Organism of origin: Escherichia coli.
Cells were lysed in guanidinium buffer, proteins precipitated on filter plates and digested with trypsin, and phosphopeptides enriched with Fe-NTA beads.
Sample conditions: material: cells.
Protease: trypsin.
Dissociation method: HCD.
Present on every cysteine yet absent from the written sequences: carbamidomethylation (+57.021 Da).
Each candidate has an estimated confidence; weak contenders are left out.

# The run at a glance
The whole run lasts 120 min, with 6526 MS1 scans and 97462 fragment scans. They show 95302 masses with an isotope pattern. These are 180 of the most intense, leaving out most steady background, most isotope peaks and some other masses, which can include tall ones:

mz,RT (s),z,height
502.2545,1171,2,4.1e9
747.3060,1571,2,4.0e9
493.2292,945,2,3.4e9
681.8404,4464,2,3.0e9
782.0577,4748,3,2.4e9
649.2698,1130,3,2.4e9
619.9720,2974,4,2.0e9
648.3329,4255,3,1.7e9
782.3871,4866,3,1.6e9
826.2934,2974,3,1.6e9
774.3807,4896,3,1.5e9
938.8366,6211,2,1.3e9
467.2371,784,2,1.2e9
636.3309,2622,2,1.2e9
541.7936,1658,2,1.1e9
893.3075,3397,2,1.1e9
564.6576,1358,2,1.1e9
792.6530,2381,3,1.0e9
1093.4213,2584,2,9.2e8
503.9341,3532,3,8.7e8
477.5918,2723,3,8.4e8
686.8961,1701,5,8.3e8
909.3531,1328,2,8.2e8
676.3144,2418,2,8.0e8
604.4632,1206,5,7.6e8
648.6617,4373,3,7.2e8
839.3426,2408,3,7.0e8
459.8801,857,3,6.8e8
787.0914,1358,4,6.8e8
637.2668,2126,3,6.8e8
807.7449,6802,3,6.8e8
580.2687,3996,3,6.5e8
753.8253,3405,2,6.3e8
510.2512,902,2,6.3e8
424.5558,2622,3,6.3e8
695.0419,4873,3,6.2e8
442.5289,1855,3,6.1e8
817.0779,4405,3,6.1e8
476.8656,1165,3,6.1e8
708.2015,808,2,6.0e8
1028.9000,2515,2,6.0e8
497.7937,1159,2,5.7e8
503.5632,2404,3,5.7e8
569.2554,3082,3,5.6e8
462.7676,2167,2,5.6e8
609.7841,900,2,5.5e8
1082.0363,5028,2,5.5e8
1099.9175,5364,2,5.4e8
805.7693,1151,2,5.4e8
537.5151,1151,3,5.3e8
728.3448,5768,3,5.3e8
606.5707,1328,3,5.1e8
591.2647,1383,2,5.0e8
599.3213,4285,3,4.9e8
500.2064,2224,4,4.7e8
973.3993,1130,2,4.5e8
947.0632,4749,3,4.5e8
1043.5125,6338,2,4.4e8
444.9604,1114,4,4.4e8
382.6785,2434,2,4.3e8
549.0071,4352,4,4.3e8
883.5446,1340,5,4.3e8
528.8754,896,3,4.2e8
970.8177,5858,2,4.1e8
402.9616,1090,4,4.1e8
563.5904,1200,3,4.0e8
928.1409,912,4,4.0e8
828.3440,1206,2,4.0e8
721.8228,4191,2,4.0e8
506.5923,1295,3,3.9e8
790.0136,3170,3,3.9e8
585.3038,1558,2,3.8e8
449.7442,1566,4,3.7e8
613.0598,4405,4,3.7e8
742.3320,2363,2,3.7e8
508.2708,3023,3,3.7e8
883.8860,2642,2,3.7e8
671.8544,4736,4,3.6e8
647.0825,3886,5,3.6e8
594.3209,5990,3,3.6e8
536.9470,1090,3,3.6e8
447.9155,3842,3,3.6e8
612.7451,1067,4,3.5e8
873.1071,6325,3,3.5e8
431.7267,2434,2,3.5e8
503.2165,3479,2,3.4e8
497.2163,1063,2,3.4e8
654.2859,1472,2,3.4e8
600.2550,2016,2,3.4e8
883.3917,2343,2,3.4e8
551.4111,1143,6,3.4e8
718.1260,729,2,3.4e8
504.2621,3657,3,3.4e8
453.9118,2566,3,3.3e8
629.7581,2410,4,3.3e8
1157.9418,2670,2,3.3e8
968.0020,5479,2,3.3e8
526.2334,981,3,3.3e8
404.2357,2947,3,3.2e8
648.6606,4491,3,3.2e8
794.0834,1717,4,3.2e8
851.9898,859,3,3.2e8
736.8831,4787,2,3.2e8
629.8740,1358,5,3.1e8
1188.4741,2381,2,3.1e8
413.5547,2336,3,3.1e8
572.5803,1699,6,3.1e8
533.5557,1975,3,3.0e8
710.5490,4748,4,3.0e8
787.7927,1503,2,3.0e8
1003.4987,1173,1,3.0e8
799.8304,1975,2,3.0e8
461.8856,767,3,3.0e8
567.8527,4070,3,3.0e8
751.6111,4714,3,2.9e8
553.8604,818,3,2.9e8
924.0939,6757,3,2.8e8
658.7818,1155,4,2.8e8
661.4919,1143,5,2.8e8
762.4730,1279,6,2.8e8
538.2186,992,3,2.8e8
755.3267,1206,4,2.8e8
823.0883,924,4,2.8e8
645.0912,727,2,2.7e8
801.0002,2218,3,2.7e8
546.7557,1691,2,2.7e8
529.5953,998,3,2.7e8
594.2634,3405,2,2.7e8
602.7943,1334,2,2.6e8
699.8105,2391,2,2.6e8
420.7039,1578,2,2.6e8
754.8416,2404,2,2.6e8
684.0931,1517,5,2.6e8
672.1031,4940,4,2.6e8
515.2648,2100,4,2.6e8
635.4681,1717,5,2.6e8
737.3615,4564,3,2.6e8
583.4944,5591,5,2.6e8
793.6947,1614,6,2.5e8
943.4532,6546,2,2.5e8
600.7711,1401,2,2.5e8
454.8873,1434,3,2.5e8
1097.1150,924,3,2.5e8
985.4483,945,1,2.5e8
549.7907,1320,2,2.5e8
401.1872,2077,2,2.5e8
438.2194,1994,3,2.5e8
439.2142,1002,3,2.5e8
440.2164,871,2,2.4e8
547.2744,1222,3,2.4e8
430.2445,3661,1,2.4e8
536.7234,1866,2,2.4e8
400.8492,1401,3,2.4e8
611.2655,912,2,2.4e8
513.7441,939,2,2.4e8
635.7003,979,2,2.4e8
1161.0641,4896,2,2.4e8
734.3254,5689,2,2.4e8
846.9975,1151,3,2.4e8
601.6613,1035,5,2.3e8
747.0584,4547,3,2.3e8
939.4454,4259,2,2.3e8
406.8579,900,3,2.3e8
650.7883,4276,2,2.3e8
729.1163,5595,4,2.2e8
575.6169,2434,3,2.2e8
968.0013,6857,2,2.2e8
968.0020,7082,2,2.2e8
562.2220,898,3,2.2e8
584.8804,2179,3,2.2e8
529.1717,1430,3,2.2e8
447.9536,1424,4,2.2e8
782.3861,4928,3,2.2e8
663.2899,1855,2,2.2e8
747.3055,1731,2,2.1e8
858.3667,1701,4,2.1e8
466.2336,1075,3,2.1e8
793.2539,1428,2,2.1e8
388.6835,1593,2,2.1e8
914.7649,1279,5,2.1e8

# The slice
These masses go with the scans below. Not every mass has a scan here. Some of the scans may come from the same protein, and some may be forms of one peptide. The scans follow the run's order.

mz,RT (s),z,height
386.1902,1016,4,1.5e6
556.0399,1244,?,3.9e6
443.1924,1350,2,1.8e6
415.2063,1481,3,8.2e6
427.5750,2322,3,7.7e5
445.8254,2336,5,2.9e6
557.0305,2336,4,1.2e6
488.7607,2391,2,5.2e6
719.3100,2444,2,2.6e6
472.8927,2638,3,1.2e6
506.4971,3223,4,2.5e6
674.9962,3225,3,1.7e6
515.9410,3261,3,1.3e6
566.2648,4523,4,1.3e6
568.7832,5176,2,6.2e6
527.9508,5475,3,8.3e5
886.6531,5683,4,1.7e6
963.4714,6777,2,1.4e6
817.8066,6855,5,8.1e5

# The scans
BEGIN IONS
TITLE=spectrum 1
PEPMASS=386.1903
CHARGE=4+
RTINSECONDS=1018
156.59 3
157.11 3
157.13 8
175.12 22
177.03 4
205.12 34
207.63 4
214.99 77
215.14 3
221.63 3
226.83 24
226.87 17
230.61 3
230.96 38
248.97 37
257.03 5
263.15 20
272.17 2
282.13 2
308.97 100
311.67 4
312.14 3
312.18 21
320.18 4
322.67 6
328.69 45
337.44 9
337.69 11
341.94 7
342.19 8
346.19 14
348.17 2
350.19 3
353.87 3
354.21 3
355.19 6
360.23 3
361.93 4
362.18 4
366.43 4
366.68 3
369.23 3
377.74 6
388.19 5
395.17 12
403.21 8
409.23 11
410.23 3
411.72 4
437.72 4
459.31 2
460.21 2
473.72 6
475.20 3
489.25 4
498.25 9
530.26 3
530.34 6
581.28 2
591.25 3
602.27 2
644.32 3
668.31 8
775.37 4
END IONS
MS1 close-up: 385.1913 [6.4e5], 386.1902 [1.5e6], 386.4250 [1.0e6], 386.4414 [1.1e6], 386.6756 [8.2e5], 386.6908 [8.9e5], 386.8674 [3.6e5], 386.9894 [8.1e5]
ID: ALHQHGMVSGDPHR
ID confidence: 99%
Protein: Lipopolysaccharide core heptose(II) kinase WaaY (waaY, P27240)
Fragment ions: 175.12 (y1), 312.18 (y2), 156.59 (y2++), 409.23 (y3), 205.12 (y3++), 581.28 (y5), 668.31 (y6), 644.32 (b6), 322.67 (b6++), 775.37 (b7), 388.19 (b7++), 437.72 (b8++), 157.11 (y1-H2O), 602.27 (y11-NH3++), 157.13 (a2)

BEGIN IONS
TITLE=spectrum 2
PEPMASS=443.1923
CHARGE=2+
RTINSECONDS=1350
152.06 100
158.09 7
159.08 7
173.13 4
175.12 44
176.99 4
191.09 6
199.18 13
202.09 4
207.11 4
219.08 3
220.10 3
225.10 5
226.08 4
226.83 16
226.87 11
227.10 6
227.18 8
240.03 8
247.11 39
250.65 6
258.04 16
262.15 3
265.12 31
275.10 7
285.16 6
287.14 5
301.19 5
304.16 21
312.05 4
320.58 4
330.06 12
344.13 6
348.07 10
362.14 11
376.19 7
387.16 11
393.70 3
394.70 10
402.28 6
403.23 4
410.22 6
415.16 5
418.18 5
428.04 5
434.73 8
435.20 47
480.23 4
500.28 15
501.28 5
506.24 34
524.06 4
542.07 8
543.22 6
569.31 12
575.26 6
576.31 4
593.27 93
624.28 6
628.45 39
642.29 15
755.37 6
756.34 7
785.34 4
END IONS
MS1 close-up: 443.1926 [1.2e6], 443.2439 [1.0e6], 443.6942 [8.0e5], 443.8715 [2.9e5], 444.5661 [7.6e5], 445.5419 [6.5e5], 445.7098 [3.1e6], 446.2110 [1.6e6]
ID: EYSAMER
ID confidence: 99%
Protein: DNA-binding dual transcriptional regulator OmpR (ompR, P0AA18)
Fragment ions: 175.12 (y1), 304.16 (y2), 435.20 (y3), 506.24 (y4), 593.27 (y5), 158.09 (y1-NH3), 287.14 (y2-NH3), 418.18 (y3-NH3), 575.26 (y5-H2O), 275.10 (b2-H2O), 362.14 (b3-H2O), 265.12 (a2)

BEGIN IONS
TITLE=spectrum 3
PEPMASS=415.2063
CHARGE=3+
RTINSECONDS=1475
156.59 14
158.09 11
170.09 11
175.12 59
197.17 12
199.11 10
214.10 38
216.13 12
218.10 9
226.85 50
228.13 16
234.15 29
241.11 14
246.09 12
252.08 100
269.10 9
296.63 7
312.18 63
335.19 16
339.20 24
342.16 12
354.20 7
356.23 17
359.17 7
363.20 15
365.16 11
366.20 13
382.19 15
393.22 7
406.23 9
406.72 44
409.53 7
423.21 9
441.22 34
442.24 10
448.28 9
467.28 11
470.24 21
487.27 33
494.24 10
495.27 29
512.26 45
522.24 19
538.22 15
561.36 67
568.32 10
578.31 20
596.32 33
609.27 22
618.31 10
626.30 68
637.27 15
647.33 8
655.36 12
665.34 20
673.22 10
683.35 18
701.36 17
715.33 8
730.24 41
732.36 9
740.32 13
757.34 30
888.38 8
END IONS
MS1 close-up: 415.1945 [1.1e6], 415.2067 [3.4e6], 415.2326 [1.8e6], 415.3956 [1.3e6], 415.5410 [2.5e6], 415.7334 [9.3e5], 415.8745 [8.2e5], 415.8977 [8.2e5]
ID: KLNMMNAEHR
ID confidence: 99%
Protein: Probable Fe(2+)-trafficking protein (yggX, P0A8P4)
Fragment ions: 175.12 (y1), 312.18 (y2), 156.59 (y2++), 441.22 (y3), 512.26 (y4), 626.30 (y5), 757.34 (y6), 888.38 (y7), 356.23 (b3), 487.27 (b4), 618.31 (b5), 732.36 (b6), 158.09 (y1-NH3), 423.21 (y3-H2O), 494.24 (y4-H2O), 609.27 (y5-NH3), 740.32 (y6-NH3), 339.20 (b3-NH3), 470.24 (b4-NH3), 715.33 (b6-NH3), 409.53 (precursor-NH3+++), 359.17 (int LNM)

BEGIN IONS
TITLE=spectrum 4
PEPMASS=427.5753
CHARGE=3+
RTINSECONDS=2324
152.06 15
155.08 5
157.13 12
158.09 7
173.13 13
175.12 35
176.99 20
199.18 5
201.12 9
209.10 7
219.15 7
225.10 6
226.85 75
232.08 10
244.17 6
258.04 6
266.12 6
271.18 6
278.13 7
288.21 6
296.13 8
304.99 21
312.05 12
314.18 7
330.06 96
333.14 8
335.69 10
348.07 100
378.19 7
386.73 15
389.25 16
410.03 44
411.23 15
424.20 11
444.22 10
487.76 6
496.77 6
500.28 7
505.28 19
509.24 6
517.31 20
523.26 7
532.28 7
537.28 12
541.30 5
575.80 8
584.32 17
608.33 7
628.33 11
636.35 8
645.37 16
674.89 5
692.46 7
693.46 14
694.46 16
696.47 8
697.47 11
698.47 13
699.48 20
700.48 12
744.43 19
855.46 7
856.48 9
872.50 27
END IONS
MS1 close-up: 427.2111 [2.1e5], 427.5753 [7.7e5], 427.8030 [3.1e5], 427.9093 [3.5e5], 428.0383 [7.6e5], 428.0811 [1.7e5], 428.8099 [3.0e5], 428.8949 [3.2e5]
ID: LSAHQVQQTLR
ID confidence: 99%
Protein: Bifunctional aspartokinase/homoserine dehydrogenase 2 (metL, P00562)
Fragment ions: 175.12 (y1), 288.21 (y2), 389.25 (y3), 517.31 (y4), 645.37 (y5), 744.43 (y6), 872.50 (y7), 505.28 (y8++), 584.32 (y10++), 201.12 (b2), 537.28 (b5), 636.35 (b6), 158.09 (y1-NH3), 271.18 (y2-NH3), 500.28 (y4-NH3), 628.33 (y5-NH3), 314.18 (y5-H2O++), 855.46 (y7-NH3), 496.77 (y8-NH3++), 532.28 (y9-NH3++), 575.80 (y10-NH3++), 173.13 (a2), 244.17 (a3), 278.13 (int SAH-H2O), 296.13 (int SAH), 424.20 (int SAHQ)

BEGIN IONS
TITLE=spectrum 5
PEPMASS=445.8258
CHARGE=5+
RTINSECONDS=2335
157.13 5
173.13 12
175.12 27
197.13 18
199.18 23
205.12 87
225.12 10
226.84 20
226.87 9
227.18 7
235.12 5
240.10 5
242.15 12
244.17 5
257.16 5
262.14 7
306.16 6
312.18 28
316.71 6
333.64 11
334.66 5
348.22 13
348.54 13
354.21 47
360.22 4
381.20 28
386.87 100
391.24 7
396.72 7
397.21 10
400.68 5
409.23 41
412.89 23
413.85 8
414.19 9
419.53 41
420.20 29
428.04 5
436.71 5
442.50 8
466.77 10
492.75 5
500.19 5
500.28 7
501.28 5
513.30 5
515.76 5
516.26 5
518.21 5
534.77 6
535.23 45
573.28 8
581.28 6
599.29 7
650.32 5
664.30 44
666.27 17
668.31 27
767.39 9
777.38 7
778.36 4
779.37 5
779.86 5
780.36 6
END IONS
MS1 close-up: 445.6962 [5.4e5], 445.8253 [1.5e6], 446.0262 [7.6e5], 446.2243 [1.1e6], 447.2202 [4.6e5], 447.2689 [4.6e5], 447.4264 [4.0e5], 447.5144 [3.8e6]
Relative to scan 1, the neutral mass is about 683.36 Da heavier. Recurring here: that scan's y1, y2, y3, y3++, y5 and y6.
ID: IQQSINALHQHGMVSGDPHR
ID confidence: 90%
Protein: Lipopolysaccharide core heptose(II) kinase WaaY (waaY, P27240)
Fragment ions: 175.12 (y1), 312.18 (y2), 409.23 (y3), 205.12 (y3++), 581.28 (y5), 668.31 (y6), 334.66 (y6++), 767.39 (y7), 242.15 (b2), 225.12 (b2-NH3)

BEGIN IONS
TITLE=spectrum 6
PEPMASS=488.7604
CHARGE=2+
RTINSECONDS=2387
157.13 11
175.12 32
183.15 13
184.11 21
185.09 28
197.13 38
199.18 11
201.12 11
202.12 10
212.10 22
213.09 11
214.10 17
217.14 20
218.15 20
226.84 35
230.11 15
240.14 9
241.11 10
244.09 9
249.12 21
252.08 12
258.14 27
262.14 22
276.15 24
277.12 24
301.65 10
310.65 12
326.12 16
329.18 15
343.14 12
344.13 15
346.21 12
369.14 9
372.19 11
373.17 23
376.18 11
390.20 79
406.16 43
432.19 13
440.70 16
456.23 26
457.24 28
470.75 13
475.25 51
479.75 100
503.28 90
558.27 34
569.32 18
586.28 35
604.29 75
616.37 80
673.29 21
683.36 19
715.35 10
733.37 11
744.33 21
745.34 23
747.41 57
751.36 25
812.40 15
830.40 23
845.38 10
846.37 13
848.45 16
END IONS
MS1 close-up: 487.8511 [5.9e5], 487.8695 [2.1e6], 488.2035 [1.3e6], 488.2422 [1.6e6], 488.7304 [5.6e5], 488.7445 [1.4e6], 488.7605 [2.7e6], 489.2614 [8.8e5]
ID: QTMLINEK
ID confidence: 99%
Protein: Probable Fe(2+)-trafficking protein (yggX, P0A8P4)
Fragment ions: 276.15 (y2), 390.20 (y3), 503.28 (y4), 616.37 (y5), 747.41 (y6), 848.45 (y7), 230.11 (b2), 830.40 (b7), 258.14 (y2-H2O), 372.19 (y3-H2O), 373.17 (y3-NH3), 212.10 (b2-H2O), 213.09 (b2-NH3), 343.14 (b3-H2O), 344.13 (b3-NH3), 456.23 (b4-H2O), 569.32 (b5-H2O), 683.36 (b6-H2O), 812.40 (b7-H2O), 202.12 (a2), 479.75 (precursor-H2O++)

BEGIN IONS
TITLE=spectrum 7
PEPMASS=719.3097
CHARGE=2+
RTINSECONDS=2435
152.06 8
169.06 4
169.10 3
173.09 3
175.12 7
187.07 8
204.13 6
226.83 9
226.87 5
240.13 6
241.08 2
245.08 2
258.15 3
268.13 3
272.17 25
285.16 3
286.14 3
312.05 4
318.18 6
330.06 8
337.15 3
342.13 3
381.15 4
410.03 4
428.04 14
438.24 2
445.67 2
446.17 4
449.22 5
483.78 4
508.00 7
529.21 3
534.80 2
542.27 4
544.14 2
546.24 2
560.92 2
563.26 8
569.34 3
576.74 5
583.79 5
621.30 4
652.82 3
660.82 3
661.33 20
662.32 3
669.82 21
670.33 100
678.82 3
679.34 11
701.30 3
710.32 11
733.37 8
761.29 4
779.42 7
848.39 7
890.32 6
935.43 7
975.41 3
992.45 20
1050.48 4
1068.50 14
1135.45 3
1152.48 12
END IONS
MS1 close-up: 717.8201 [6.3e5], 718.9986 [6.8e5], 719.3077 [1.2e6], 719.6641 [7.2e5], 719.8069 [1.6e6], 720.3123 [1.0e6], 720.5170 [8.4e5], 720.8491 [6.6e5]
ID: EGVCGSDGLNMNGK
ID confidence: 99%
Protein: Succinate dehydrogenase iron-sulfur subunit (sdhB, P07014)
Fragment ions: 204.13 (y2), 318.18 (y3), 449.22 (y4), 563.26 (y5), 733.37 (y7), 848.39 (y8), 935.43 (y9), 992.45 (y10), 1152.48 (y11), 576.74 (y11++), 187.07 (b2), 286.14 (b3), 446.17 (b4), 546.24 (y5-NH3), 1135.45 (y11-NH3), 169.06 (b2-H2O), 268.13 (b3-H2O), 258.15 (a3), 285.16 (int GLN)

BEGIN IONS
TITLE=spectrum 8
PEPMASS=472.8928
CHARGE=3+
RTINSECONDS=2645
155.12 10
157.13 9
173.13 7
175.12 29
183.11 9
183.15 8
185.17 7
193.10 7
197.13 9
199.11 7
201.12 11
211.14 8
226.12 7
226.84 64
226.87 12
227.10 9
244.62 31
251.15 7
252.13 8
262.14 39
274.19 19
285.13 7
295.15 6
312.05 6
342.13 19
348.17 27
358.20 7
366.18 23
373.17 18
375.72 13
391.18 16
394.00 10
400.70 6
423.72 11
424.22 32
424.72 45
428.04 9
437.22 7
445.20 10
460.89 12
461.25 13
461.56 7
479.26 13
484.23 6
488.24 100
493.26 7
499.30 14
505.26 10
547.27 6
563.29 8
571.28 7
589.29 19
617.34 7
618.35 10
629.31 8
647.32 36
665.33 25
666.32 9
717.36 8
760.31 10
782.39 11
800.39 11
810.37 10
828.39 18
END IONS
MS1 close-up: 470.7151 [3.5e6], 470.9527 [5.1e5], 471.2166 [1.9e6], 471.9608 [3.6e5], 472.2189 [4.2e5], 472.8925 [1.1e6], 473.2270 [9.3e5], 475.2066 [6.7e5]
ID: EVHIEGYTPEDK
ID confidence: 99%
Protein: Probable Fe(2+)-trafficking protein (yggX, P0A8P4)
Fragment ions: 262.14 (y2), 391.18 (y3), 488.24 (y4), 244.62 (y4++), 589.29 (y5), 295.15 (y5++), 366.18 (b3), 479.26 (b4), 665.33 (b6), 828.39 (b7), 373.17 (y3-H2O), 571.28 (y5-H2O), 348.17 (b3-H2O), 461.25 (b4-H2O), 647.32 (b6-H2O), 810.37 (b7-H2O), 201.12 (a2), 800.39 (a7), 199.11 (int TP), 227.10 (int PE), 251.15 (int HI), 342.13 (int PED)

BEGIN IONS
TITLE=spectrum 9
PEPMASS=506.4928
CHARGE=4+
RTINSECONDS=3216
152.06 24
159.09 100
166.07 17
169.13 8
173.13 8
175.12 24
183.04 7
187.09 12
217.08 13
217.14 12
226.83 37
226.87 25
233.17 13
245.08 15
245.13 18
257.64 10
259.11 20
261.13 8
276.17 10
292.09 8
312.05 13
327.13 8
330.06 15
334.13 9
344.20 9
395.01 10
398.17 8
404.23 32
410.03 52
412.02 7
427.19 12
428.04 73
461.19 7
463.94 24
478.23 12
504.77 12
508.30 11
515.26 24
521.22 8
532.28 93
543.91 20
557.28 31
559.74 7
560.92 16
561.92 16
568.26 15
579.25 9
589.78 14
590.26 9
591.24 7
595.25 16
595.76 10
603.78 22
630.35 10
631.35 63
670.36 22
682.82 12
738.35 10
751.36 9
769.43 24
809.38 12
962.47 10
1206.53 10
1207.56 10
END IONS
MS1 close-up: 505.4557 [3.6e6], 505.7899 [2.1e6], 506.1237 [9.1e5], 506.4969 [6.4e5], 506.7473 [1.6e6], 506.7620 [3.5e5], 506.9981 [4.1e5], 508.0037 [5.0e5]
ID: DEDKLHAPDNAWVQQTR
ID confidence: 90%
Protein: Glucans biosynthesis protein G (mdoG, P67556)
Fragment ions: 175.12 (y1), 276.17 (y2), 404.23 (y3), 532.28 (y4), 631.35 (y5), 245.08 (b2), 738.35 (b6), 809.38 (b7), 568.26 (b10++), 1206.53 (b11), 603.78 (b11++), 515.26 (y4-NH3), 257.64 (y4-H2O++), 559.74 (b10-NH3++), 595.25 (b11-NH3++), 217.08 (a2), 327.13 (int PDN), 398.17 (int APDN), 159.09 (imm W)

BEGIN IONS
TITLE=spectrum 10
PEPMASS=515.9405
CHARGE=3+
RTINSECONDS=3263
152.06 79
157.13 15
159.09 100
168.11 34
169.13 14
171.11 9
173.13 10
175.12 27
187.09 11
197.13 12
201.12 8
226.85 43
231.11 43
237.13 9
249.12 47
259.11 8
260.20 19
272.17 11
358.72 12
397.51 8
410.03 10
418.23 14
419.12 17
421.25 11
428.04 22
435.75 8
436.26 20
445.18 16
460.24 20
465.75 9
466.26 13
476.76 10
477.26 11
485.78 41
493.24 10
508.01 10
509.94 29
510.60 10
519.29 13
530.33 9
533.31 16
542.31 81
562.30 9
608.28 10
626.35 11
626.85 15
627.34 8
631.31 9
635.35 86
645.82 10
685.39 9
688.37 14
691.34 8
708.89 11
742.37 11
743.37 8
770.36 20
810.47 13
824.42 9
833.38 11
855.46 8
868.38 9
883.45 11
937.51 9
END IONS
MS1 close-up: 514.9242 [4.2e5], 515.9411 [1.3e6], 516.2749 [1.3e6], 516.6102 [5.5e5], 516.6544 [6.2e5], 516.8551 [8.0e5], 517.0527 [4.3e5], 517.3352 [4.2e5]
ID: EFWIERPKPTDK
ID confidence: 99%
Protein: Glucans biosynthesis protein G (mdoG, P67556)
Fragment ions: 460.24 (y4), 685.39 (y6), 421.25 (y7++), 485.78 (y8++), 542.31 (y9++), 635.35 (y10++), 708.89 (y11++), 476.76 (y8-H2O++), 477.26 (y8-NH3++), 533.31 (y9-H2O++), 626.35 (y10-H2O++), 259.11 (b2-H2O), 445.18 (b3-H2O), 691.34 (b11-H2O++), 249.12 (a2), 509.94 (precursor-H2O+++), 159.09 (imm W), 626.85 (y10-H2O++ isotope)

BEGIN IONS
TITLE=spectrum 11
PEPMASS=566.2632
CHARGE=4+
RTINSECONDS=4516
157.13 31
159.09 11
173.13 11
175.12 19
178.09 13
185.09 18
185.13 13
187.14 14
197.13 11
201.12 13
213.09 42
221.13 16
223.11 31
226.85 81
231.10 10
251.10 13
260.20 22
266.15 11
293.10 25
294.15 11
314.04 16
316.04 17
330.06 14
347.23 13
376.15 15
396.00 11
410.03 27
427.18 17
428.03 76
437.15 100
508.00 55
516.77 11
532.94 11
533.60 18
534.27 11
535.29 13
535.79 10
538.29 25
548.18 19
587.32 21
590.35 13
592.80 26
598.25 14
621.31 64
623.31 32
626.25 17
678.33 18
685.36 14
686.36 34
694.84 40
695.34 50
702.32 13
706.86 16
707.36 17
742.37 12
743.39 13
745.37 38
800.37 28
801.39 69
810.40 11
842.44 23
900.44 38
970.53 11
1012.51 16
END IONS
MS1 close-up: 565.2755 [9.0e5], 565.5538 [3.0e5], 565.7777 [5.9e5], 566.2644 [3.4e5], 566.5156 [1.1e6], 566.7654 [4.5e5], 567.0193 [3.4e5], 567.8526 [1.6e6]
ID: YSPDYFTFGDVQHDKDTVK
ID confidence: 99%
Protein: Glucans biosynthesis protein G (mdoG, P67556)
Fragment ions: 347.23 (y3), 590.35 (y5), 842.44 (y7), 535.29 (y9++), 592.80 (y10++), 621.31 (y11++), 694.84 (y12++), 745.37 (y13++), 900.44 (y15++), 251.10 (b2), 626.25 (b5), 810.40 (y14-NH3++), 223.11 (a2), 598.25 (a5), 376.15 (int PDY), 695.34 (y12++ isotope)

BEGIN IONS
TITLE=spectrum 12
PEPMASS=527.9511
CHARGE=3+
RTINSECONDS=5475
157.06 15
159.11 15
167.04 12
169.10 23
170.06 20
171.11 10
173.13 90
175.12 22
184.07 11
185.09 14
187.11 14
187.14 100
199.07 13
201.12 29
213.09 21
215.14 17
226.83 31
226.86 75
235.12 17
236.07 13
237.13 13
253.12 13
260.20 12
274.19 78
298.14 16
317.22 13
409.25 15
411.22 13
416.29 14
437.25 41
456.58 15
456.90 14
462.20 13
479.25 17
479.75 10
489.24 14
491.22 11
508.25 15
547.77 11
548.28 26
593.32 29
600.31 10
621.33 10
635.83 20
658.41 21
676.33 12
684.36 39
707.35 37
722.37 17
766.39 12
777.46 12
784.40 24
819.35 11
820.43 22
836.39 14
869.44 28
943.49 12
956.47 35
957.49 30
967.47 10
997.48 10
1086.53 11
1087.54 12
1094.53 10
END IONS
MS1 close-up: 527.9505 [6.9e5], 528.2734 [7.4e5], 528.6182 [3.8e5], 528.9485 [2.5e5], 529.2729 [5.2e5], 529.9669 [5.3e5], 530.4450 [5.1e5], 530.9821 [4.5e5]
ID: TIPALEHLNGFDVR
ID confidence: 99%
Fragment ions: 175.12 (y1), 274.19 (y2), 707.35 (y6), 820.43 (y7), 957.49 (y8), 479.25 (y8++), 1086.53 (y9), 600.31 (y10++), 635.83 (y11++), 684.36 (y12++), 215.14 (b2), 187.14 (a2), 411.22 (int PALE), 548.28 (int PALEH), 1087.54 (y9 isotope)

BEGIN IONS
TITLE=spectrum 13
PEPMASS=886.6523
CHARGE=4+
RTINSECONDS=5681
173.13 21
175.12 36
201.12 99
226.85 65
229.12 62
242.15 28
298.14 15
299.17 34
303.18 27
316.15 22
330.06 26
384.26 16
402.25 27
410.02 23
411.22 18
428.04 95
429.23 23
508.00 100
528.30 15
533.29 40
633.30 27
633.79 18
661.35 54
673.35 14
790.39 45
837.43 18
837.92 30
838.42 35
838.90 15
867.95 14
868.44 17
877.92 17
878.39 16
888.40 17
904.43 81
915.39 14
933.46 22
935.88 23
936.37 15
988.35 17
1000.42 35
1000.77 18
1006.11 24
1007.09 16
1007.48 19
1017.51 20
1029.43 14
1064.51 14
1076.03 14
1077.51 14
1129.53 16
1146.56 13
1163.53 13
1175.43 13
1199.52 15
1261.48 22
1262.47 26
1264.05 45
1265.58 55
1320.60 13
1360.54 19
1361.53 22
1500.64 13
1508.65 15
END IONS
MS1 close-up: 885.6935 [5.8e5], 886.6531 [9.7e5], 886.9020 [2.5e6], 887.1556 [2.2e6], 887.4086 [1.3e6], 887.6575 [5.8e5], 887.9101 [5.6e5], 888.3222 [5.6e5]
ID: VESLVPAHCEGGSIDHFFENGDELNEQMVQR
ID confidence: 90%
Protein: Bifunctional aspartokinase/homoserine dehydrogenase 2 (metL, P00562)
Fragment ions: 175.12 (y1), 303.18 (y2), 402.25 (y3), 533.29 (y4), 661.35 (y5), 790.39 (y6), 904.43 (y7), 1017.51 (y8), 1146.56 (y9), 1508.65 (y26++), 1006.11 (y26+++), 229.12 (b2), 316.15 (b3), 429.23 (b4), 528.30 (b5), 1199.52 (b22++), 1264.05 (b23++), 1320.60 (b24++), 1129.53 (y9-NH3), 298.14 (b3-H2O), 411.22 (b4-H2O), 201.12 (a2)

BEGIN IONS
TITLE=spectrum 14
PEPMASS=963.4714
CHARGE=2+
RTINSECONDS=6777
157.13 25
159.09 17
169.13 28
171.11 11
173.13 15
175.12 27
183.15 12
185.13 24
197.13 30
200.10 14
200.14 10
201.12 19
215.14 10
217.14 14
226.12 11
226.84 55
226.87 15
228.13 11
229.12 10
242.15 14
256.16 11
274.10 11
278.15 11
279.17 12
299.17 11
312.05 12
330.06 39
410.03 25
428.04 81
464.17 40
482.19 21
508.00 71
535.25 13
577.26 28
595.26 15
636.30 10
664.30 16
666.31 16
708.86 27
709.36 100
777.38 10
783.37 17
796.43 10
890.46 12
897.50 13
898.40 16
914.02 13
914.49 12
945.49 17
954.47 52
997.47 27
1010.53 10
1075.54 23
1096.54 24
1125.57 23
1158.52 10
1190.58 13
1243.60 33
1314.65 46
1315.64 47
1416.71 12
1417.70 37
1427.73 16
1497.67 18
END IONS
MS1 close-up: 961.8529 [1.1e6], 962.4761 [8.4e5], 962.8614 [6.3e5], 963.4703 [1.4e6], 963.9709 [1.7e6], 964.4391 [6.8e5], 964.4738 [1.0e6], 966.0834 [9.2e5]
ID: QPDGTIAFVVDFTGAEMK
ID confidence: 99%
Protein: Glucans biosynthesis protein G (mdoG, P67556)
Fragment ions: 278.15 (y2), 535.25 (y5), 636.30 (y6), 783.37 (y7), 898.40 (y8), 997.47 (y9), 1096.54 (y10), 1243.60 (y11), 1314.65 (y12), 1427.73 (y13), 226.12 (b2), 482.19 (b5-NH3), 666.31 (b7-NH3), 1010.53 (b10-H2O), 1125.57 (b11-H2O), 954.47 (precursor-H2O++)

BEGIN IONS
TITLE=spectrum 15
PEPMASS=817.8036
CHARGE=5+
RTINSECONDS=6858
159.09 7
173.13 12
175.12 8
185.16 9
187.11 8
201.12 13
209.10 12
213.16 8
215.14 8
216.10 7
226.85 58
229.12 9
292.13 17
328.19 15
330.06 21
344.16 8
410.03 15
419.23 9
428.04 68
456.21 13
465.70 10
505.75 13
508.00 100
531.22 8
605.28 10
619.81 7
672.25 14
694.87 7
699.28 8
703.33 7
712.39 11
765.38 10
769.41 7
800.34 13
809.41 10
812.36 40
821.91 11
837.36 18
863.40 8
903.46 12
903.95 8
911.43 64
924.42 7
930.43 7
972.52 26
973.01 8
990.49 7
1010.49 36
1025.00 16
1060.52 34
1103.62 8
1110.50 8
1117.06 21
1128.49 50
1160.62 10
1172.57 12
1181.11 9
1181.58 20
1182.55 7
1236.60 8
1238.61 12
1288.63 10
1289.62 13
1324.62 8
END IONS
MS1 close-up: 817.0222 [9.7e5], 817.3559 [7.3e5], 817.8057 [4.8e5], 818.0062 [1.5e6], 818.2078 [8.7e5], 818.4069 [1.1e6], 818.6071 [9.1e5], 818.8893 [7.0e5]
ID: AHPYDDLVVLDVTASQQLADQYLDFASHGFHVISANK
ID confidence: 90%
Protein: Bifunctional aspartokinase/homoserine dehydrogenase 2 (metL, P00562)
Fragment ions: 419.23 (y4), 972.52 (y9), 765.38 (y14++), 821.91 (y15++), 903.46 (y16++), 1025.00 (y18++), 1060.52 (y19++), 1117.06 (y20++), 1288.63 (y23++), 209.10 (b2), 699.28 (b6), 812.36 (b7), 911.43 (b8), 456.21 (b8++), 1010.49 (b9), 505.75 (b9++), 1238.61 (b11), 619.81 (b11++), 1172.57 (y21-NH3++), 1236.60 (y22-NH3++), 328.19 (int DLV), 344.16 (int SQQ), 703.33 (int PYDDLV)

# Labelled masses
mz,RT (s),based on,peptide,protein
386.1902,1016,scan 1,ALHQHGMVSGDPHR,waaY
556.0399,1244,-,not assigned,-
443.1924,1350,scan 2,EYSAMER,ompR
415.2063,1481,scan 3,KLNMMNAEHR,yggX
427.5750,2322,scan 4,LSAHQVQQTLR,metL
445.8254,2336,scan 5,IQQSINALHQHGMVSGDPHR,waaY
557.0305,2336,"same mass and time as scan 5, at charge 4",IQQSINALHQHGMVSGDPHR,waaY
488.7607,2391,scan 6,QTMLINEK,yggX
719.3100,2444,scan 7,EGVCGSDGLNMNGK,sdhB
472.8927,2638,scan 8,EVHIEGYTPEDK,yggX
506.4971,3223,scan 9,DEDKLHAPDNAWVQQTR,mdoG
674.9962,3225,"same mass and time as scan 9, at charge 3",DEDKLHAPDNAWVQQTR,mdoG
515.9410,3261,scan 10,EFWIERPKPTDK,mdoG
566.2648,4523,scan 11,YSPDYFTFGDVQHDKDTVK,mdoG
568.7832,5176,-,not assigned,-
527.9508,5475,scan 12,TIPALEHLNGFDVR,-
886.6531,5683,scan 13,VESLVPAHCEGGSIDHFFENGDELNEQMVQR,metL
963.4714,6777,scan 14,QPDGTIAFVVDFTGAEMK,mdoG
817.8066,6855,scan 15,AHPYDDLVVLDVTASQQLADQYLDFASHGFHVISANK,metL

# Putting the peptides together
- Scans 1 and 5: 2 peptides of Lipopolysaccharide core heptose(II) kinase WaaY (waaY, P27240). These scans cover residues 144-163 of its 232 residues.
- Scans 3, 6 and 8: 3 peptides of Probable Fe(2+)-trafficking protein (yggX, P0A8P4). These scans cover residues 46-63 and 79-90 of its 91 residues.
- Scans 4, 13 and 15: 3 peptides of Bifunctional aspartokinase/homoserine dehydrogenase 2 (metL, P00562). These scans cover residues 69-79, 537-573 and 695-725 of its 810 residues.
- Scans 9, 10, 11 and 14: 4 peptides of Glucans biosynthesis protein G (mdoG, P67556). These scans cover residues 108-126, 190-201, 390-406 and 420-437 of its 511 residues.